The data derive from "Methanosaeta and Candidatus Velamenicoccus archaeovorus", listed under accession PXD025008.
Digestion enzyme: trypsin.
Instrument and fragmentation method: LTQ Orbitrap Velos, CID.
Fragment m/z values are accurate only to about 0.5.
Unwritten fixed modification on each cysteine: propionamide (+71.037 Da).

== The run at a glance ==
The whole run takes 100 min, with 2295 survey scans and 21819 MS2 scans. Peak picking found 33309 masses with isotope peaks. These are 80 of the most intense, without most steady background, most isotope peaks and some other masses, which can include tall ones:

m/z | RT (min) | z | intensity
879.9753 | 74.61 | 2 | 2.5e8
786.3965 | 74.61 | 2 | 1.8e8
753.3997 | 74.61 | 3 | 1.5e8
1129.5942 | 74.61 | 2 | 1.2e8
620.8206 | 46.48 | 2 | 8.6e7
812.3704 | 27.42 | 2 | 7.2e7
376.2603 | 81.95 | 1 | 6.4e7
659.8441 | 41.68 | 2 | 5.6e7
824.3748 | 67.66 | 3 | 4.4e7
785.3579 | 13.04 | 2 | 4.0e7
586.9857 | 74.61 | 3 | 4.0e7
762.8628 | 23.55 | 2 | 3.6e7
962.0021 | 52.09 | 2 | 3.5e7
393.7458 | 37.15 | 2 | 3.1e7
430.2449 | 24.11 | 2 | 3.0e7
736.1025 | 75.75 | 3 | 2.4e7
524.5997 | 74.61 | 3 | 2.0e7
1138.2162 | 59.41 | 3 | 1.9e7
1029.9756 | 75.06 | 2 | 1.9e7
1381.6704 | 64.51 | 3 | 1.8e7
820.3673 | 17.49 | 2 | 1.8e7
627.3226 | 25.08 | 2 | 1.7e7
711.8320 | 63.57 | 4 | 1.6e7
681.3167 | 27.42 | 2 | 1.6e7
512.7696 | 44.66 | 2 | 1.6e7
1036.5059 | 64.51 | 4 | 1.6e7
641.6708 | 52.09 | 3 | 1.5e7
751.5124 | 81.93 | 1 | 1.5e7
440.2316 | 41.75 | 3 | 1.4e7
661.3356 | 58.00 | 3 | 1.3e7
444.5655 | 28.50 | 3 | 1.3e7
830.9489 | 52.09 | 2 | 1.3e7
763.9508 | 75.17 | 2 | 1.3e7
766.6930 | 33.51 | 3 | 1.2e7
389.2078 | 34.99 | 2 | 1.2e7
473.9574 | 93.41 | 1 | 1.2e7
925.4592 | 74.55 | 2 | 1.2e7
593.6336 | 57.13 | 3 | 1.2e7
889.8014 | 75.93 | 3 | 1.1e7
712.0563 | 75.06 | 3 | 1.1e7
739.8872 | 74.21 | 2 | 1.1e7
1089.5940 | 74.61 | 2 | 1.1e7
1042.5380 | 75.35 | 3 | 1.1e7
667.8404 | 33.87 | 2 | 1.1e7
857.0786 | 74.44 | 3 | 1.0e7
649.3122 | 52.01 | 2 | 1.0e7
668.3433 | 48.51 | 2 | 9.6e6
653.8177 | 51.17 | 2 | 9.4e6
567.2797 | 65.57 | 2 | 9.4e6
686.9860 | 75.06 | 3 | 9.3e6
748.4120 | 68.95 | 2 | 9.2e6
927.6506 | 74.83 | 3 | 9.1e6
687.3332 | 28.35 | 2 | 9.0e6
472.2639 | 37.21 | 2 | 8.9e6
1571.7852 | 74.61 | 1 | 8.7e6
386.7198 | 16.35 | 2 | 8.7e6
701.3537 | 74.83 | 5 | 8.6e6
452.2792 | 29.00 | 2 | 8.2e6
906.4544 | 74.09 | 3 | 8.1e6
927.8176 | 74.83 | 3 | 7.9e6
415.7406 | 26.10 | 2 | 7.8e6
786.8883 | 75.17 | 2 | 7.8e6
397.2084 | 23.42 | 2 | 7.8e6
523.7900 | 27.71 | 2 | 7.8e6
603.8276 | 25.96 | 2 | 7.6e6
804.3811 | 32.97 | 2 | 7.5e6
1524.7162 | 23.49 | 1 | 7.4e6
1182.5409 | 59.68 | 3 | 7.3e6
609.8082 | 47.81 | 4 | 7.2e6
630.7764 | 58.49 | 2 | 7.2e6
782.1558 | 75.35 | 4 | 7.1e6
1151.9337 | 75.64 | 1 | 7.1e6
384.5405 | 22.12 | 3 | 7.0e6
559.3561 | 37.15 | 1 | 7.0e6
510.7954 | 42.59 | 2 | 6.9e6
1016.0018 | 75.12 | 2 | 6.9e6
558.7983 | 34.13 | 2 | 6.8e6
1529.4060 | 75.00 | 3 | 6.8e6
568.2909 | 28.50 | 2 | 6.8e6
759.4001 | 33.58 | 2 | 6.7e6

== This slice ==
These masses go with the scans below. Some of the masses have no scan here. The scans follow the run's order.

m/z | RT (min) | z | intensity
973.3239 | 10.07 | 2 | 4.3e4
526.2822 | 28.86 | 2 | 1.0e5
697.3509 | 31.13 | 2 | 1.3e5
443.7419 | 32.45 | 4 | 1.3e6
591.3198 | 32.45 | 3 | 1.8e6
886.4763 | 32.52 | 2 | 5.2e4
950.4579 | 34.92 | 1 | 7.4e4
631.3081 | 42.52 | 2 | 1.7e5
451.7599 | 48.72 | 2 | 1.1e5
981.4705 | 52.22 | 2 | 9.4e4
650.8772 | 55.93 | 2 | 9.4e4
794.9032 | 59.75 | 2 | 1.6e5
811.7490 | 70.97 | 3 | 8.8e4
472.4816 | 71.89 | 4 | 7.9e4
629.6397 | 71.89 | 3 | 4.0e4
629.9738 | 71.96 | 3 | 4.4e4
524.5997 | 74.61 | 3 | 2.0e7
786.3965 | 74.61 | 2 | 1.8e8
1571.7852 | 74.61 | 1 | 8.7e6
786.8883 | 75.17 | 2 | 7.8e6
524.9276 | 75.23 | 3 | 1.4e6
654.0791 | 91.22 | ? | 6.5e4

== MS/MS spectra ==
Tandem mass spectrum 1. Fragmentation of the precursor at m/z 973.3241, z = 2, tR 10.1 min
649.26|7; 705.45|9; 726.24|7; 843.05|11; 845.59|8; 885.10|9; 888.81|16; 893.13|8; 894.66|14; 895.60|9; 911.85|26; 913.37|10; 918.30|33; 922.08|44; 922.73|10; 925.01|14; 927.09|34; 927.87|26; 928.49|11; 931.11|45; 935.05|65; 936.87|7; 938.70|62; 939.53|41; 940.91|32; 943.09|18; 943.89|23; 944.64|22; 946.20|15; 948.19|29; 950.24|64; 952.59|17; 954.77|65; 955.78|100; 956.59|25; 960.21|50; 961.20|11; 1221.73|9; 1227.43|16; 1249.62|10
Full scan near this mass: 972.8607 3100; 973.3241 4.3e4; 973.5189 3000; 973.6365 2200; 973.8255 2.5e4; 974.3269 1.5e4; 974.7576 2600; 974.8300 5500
Annotation: no assignments
Leading candidate: no reliable match

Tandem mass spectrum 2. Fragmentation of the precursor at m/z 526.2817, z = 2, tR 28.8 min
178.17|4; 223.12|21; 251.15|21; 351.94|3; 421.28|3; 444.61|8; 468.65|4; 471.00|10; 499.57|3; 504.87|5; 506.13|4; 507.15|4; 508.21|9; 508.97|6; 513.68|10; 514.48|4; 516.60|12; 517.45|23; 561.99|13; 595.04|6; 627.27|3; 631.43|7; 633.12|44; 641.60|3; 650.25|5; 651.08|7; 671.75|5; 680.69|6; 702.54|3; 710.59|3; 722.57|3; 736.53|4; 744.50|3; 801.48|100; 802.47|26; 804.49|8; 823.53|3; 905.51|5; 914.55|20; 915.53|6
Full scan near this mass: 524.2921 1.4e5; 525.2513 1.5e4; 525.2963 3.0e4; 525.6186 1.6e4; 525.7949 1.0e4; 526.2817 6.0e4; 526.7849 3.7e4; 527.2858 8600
Annotation: 223.12 a2, 251.15 b2, 421.28 b4, 517.45 precursor-18^2+, 631.43 y5, 744.50 y6, 801.48 y7, 802.47 y7 isotope, 804.49 b7, 905.51 b8, 914.55 y8, 915.53 y8 isotope
Leading candidate: HIGIYGYTK (near certain)

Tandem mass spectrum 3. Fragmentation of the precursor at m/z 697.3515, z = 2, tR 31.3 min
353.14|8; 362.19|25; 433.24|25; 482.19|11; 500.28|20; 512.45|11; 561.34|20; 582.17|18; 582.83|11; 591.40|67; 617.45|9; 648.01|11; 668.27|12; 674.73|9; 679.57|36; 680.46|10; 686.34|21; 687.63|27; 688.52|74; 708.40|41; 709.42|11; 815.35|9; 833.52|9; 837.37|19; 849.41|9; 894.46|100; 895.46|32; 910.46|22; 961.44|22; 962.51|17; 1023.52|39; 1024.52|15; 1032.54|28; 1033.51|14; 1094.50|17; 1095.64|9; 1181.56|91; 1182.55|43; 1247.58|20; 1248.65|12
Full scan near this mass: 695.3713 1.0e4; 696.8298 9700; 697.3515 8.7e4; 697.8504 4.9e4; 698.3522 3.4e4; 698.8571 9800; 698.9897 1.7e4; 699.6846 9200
Annotation: 353.14 b4-18, 362.19 y3, 433.24 y4, 482.19 b5-18, 500.28 b5, 512.45 y9^2+, 561.34 y5, 591.40 y11^2+, 648.01 y12^2+, 668.27 b7-18, 686.34 b7, 688.52 precursor-18^2+, 708.40 y6, 709.42 y6 isotope, 815.35 b8-18, 833.52 b8, 837.37 y7, 894.46 y8, 895.46 y8 isotope, 961.44 b9, 962.51 b9 isotope, 1023.52 y9, 1024.52 y9 isotope, 1032.54 b10, 1033.51 b10 isotope, 1094.50 y10, 1095.64 y10 isotope, 1181.56 y11, 1182.55 y11 isotope, 1247.58 b12, 1248.65 b12 isotope
Leading candidate: VISAEGEFQASQK (near certain)

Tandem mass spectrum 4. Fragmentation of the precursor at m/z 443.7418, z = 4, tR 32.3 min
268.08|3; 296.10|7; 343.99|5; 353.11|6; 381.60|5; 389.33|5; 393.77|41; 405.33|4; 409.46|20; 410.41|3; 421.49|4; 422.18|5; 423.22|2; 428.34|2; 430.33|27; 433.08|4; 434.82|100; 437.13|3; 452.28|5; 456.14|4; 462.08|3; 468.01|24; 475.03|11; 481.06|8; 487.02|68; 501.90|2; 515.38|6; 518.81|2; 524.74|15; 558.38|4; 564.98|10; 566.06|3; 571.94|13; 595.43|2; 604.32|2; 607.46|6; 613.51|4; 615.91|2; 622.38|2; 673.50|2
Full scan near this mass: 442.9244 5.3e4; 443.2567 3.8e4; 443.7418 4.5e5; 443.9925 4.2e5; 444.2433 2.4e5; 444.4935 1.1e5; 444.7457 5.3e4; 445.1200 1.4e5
Annotation: 452.28 y4, 468.01 y14^3+, 487.02 y9^2+, 515.38 y10^2+, 524.74 y16^3+, 571.94 y11^2+, 607.46 y12^2+
Leading candidate: EALGSTAIGHNVGIPHAK (near certain)

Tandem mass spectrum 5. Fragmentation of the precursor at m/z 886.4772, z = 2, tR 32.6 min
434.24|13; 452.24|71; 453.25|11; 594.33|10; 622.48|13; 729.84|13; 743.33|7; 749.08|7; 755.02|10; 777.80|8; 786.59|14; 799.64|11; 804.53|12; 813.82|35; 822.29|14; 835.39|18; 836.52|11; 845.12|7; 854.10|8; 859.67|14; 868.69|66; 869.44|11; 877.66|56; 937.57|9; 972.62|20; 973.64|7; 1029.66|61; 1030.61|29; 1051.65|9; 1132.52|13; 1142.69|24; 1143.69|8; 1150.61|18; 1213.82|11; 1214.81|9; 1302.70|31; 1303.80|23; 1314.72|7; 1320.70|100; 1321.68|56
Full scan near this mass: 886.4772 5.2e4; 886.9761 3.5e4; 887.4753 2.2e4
Annotation: 434.24 y4-18, 452.24 y4, 453.25 y4 isotope, 622.48 y6, 729.84 y15^2+, 743.33 b8, 786.59 y16^2+, 813.82 b17^2+, 822.29 y17^2+, 835.39 y8, 836.52 y8 isotope, 877.66 precursor-18^2+, 937.57 b10, 972.62 y9, 973.64 y9 isotope, 1029.66 y10, 1030.61 y10 isotope, 1051.65 b11, 1132.52 b12-18, 1142.69 y11, 1143.69 y11 isotope, 1150.61 b12, 1213.82 y12, 1214.81 y12 isotope, 1302.70 b14-18, 1303.80 b14-18 isotope, 1314.72 y13, 1320.70 b14, 1321.68 b14 isotope
Leading candidate: EALGSTAIGHNVGIPHAK (near certain)

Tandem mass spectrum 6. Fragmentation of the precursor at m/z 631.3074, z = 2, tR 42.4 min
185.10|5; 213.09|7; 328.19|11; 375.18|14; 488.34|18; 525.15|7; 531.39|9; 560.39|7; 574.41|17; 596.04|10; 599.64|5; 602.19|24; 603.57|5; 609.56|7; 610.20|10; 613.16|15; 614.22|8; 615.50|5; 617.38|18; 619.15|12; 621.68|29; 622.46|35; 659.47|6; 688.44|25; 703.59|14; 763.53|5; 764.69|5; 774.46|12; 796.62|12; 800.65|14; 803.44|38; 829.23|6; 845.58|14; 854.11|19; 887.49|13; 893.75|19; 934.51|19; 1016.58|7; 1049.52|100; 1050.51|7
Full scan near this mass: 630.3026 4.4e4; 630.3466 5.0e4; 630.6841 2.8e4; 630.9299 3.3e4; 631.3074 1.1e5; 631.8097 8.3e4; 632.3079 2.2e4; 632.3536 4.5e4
Annotation: 185.10 a2, 213.09 b2, 328.19 b3, 375.18 y3, 488.34 y4, 525.15 y9^2+, 574.41 b5, 617.38 y5, 622.46 precursor-18^2+, 688.44 y6, 774.46 b7, 803.44 y7, 887.49 b8, 934.51 y8, 1016.58 b9, 1049.52 y9, 1050.51 y9 isotope
Leading candidate: LVDMDAEIEAR (near certain)

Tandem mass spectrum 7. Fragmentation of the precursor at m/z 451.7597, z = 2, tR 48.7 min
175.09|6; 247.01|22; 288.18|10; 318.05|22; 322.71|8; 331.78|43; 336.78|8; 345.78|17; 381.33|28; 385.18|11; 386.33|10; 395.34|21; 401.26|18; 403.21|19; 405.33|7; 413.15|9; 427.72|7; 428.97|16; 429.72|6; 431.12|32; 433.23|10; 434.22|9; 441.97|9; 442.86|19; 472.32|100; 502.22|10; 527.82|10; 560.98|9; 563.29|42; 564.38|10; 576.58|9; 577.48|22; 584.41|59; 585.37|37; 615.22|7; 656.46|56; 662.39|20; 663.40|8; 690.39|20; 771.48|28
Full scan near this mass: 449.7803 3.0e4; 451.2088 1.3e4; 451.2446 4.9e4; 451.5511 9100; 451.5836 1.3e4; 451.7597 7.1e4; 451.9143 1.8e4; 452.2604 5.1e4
Annotation: 175.09 y1, 247.01 b2, 288.18 y2, 318.05 b3, 401.26 y3, 403.21 a4, 413.15 b4-18, 431.12 b4, 442.86 precursor-18^2+, 472.32 y4, 502.22 b5, 585.37 y5, 615.22 b6, 656.46 y6, 771.48 y7
Leading candidate: MDAIALIR (near certain)

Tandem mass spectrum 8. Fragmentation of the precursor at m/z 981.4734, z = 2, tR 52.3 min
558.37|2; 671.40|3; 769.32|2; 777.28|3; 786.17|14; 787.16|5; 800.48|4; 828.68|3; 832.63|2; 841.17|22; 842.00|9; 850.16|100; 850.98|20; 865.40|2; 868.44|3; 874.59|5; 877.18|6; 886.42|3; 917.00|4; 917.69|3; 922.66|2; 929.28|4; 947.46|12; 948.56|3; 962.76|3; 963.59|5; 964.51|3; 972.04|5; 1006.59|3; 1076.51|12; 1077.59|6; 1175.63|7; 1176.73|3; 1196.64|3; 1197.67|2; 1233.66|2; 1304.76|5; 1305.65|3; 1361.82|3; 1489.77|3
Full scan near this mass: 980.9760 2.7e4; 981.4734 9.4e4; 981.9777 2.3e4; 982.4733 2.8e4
Annotation: 558.37 y5, 671.40 y6, 769.32 b7-18, 800.48 y7, 868.44 b8-18, 874.59 y15^2+, 886.42 b8, 947.46 y8, 948.56 y8 isotope, 1076.51 y9, 1077.59 y9 isotope, 1175.63 y10, 1176.73 y10 isotope, 1304.76 y11, 1305.65 y11 isotope, 1489.77 y13
Leading candidate: TLEEGQEVEFEIEQGPK (near certain)

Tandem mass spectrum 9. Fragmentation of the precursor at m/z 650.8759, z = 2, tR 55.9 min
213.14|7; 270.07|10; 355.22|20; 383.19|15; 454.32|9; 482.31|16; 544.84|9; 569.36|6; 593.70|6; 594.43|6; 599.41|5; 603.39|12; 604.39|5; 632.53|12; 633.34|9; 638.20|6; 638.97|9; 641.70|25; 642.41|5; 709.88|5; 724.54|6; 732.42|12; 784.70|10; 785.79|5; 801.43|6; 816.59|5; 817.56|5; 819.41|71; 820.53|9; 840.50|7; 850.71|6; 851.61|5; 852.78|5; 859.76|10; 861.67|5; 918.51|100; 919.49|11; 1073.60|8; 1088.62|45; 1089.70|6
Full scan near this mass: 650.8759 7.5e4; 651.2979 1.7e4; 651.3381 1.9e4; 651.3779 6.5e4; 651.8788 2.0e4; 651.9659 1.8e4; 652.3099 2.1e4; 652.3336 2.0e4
Annotation: 213.14 b2, 270.07 b3, 355.22 a4, 383.19 b4, 454.32 a5, 482.31 b5, 544.84 y10^2+, 569.36 b6, 594.43 y11^2+, 603.39 y5, 604.39 y5 isotope, 641.70 precursor-18^2+, 732.42 y6, 801.43 y7-18, 819.41 y7, 820.53 y7 isotope, 918.51 y8, 919.49 y8 isotope, 1088.62 y10, 1089.70 y10 isotope
Leading candidate: LVGIVSESDLLR (near certain)

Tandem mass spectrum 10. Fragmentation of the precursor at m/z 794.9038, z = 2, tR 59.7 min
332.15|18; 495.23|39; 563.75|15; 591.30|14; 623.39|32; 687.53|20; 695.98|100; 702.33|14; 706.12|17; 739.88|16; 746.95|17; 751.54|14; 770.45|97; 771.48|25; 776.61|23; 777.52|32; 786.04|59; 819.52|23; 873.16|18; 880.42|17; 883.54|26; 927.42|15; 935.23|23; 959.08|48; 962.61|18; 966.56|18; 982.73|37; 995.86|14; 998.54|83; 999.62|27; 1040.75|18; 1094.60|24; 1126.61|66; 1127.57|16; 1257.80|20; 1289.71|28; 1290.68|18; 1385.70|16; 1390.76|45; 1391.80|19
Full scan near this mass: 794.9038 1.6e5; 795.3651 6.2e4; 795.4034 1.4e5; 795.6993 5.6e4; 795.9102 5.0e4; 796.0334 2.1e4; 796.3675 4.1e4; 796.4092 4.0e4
Annotation: 332.15 y4, 495.23 y5, 563.75 y10^2+, 591.30 b5, 623.39 y6, 695.98 y12^2+, 770.45 y7, 771.48 y7 isotope, 786.04 precursor-18^2+, 819.52 b7, 883.54 y8, 966.56 b8, 998.54 y9, 999.62 y9 isotope, 1094.60 b9, 1126.61 y10, 1127.57 y10 isotope, 1257.80 b10, 1289.71 y11, 1290.68 y11 isotope, 1385.70 b12, 1390.76 y12, 1391.80 y12 isotope
Leading candidate: VVTYQDIFQYGAGK (near certain)

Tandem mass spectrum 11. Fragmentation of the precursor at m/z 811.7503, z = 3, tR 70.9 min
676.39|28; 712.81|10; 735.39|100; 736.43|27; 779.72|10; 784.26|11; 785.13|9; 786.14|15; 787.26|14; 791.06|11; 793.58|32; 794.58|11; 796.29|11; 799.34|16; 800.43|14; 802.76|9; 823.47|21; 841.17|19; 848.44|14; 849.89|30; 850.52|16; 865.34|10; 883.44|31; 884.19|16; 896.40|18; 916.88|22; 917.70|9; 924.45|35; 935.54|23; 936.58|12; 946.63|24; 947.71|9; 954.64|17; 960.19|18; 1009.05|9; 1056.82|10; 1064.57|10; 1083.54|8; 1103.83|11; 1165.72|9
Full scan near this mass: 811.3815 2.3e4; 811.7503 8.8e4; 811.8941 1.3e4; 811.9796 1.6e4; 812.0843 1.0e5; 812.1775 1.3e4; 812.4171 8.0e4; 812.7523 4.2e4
Annotation: 735.39 y6, 736.43 y6 isotope, 793.58 b15^2+, 848.44 y7, 849.89 b16^2+, 896.40 y16^2+, 935.54 y8, 936.58 y8 isotope, 1056.82 b20^2+, 1064.57 y9, 1165.72 y10
Leading candidate: AKEEAIEVEGVITESLPNAMFR (very likely)

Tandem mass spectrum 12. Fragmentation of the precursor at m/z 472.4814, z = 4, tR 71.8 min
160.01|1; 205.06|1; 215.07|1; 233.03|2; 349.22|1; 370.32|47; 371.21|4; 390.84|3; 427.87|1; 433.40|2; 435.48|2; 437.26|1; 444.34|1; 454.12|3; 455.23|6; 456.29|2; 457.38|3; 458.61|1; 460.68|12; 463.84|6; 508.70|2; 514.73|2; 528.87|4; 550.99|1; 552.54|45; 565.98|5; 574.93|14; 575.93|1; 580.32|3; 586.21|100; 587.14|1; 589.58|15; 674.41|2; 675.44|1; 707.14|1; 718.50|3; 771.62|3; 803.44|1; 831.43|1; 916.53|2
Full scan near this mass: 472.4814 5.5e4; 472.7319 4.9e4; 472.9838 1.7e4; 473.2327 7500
Annotation: 233.03 b2, 370.32 y6^2+, 433.40 y11^3+, 514.73 y13^3+, 528.87 y9^2+, 552.54 y14^3+, 574.93 b10^2+, 586.21 y15^3+, 718.50 b6, 771.62 y13^2+
Leading candidate: MTLEDKIMADFKDAMK (near certain)

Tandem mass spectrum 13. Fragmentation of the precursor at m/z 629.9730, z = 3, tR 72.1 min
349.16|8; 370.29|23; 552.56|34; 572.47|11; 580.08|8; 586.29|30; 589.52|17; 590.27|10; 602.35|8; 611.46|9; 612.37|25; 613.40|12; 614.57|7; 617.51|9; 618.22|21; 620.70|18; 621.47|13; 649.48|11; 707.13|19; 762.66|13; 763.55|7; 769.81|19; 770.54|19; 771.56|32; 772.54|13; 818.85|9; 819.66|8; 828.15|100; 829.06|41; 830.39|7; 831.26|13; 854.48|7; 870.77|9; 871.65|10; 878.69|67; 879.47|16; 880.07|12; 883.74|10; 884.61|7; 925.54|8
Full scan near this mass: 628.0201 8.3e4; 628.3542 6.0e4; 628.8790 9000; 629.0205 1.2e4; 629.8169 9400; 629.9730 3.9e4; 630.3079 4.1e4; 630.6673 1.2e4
Annotation: 349.16 y3, 370.29 y6^2+, 552.56 y14^3+, 586.29 y15^3+, 590.27 b5, 649.48 y11^2+, 707.13 y12^2+, 769.81 b13^2+, 771.56 y13^2+, 828.15 y14^2+, 831.26 b7, 854.48 y7, 870.77 b15^2+, 878.69 y15^2+, 925.54 y8
Leading candidate: MTLEDKIMADFKDAMK via the M+1 peak (near certain)

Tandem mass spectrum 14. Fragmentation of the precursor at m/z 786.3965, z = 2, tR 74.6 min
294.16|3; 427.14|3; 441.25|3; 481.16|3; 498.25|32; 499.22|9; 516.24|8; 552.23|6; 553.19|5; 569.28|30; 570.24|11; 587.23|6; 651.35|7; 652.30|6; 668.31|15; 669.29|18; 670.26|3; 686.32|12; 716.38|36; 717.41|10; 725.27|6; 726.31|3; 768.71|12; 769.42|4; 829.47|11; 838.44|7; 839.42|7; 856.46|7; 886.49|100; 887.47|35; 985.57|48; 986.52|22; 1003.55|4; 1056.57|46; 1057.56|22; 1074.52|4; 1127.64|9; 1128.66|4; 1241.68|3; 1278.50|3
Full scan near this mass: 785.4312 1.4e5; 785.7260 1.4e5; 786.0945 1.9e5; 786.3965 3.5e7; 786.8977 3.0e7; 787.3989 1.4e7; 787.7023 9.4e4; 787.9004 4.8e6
Annotation: 294.16 y2, 427.14 b4-18, 441.25 y3, 481.16 y4-17, 498.25 y4, 516.24 b5, 552.23 y5-17, 569.28 y5 or b6-18, 587.23 b6, 668.31 b7-18, 669.29 b7-17, 670.26 b7-17 isotope, 686.32 b7, 716.38 y6, 717.41 y6 isotope, 725.27 b8-18, 829.47 y7, 838.44 b9-18, 856.46 b9, 886.49 y8, 887.47 y8 isotope, 985.57 y9, 986.52 y9 isotope, 1003.55 b10, 1056.57 y10, 1057.56 y10 isotope, 1074.52 b11, 1127.64 y11, 1128.66 y11 isotope, 1241.68 y12, 1278.50 b13
Leading candidate: ESNNAAVGIFAGFFK (near certain)

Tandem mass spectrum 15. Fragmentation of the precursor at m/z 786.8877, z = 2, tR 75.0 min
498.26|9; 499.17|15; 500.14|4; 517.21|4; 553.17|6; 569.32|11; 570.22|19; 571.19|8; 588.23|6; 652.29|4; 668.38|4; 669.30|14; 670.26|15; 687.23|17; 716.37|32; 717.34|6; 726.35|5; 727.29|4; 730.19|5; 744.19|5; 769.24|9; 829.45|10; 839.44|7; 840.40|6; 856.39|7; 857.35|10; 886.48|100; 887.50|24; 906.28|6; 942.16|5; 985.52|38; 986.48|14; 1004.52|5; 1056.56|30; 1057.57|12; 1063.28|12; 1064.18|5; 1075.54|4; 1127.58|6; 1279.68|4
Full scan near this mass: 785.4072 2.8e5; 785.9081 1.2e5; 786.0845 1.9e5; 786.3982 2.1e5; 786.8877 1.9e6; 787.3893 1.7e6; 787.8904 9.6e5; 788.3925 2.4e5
Compared with scan 14, the neutral mass is about 0.98 Da heavier. The peaks in common include scan 14's y4, y6, y7, y8, y9, y10 and y11.
Annotation: 498.26 y4, 499.17 b5-18, 517.21 b5, 569.32 y5, 570.22 b6-18, 588.23 b6, 669.30 b7-18, 670.26 b7-17, 687.23 b7, 716.37 y6, 717.34 y6 isotope, 726.35 b8-18, 744.19 b8, 829.45 y7, 839.44 b9-18, 857.35 b9, 886.48 y8, 887.50 y8 isotope, 985.52 y9, 1004.52 b10, 1056.56 y10, 1057.57 y10 isotope, 1075.54 b11, 1127.58 y11, 1279.68 b13
Leading candidate: ESN[+0.9840]NAAVGIFAGFFK (likely) / ESNN[+0.9840]AAVGIFAGFFK (long shot)
The site of the modification is ambiguous.

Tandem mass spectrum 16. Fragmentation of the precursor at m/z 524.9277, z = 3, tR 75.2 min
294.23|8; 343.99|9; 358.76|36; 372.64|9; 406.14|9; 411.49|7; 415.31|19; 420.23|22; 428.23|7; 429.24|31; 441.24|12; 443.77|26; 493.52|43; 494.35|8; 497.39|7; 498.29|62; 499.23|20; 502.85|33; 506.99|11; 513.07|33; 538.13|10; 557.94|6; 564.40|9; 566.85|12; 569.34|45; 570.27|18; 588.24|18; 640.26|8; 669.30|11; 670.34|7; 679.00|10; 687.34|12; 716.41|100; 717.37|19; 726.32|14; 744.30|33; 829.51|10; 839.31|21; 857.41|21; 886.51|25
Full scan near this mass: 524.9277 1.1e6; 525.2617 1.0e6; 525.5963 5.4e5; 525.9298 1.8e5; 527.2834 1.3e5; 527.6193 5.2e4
Against scan 14, this peptide measures about 0.98 Da heavier. The peaks in common include that scan's y2, y3, y4, y6, y7 and y8.
Annotation: 294.23 y2, 358.76 y6^2+, 372.64 b8^2+, 415.31 y7^2+, 420.23 b9-18^2+, 428.23 b4-18, 429.24 b9^2+, 441.24 y3, 443.77 y8^2+, 493.52 y9^2+, 498.29 y4, 502.85 b10^2+, 538.13 b11^2+, 557.94 b12-18^2+, 564.40 y11^2+, 566.85 b12^2+, 569.34 y5, 588.24 b6, 640.26 b13^2+, 669.30 b7-18, 679.00 y13^2+, 687.34 b7, 716.41 y6, 717.37 y6 isotope, 726.32 b8-18, 744.30 b8, 829.51 y7, 857.41 b9, 886.51 y8
Leading candidate: ESNN[+0.9840]AAVGIFAGFFK (toss-up) / ESN[+0.9840]NAAVGIFAGFFK (toss-up)
The site of the modification is ambiguous.

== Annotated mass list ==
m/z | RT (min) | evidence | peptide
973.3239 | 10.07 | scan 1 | unlabelled
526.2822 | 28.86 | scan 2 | HIGIYGYTK
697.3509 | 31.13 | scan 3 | VISAEGEFQASQK
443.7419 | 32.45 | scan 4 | EALGSTAIGHNVGIPHAK
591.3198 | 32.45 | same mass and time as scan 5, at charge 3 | EALGSTAIGHNVGIPHAK
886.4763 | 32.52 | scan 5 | EALGSTAIGHNVGIPHAK
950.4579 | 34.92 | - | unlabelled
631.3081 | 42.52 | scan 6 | LVDMDAEIEAR
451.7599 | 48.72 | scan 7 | MDAIALIR
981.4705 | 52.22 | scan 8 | TLEEGQEVEFEIEQGPK
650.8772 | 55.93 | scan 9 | LVGIVSESDLLR
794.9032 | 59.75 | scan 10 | VVTYQDIFQYGAGK
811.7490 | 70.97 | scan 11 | AKEEAIEVEGVITESLPNAMFR
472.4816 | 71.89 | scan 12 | MTLEDKIMADFKDAMK
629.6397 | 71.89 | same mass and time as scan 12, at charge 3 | MTLEDKIMADFKDAMK
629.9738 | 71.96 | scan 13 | MTLEDKIMADFKDAMK via the M+1 peak
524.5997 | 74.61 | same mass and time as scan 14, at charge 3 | ESNNAAVGIFAGFFK
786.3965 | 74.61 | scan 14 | ESNNAAVGIFAGFFK
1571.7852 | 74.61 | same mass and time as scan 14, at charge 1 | ESNNAAVGIFAGFFK
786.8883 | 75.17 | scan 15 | ESN[+0.9840]NAAVGIFAGFFK (site uncertain)
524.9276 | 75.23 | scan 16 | ESNN[+0.9840]AAVGIFAGFFK (site uncertain)
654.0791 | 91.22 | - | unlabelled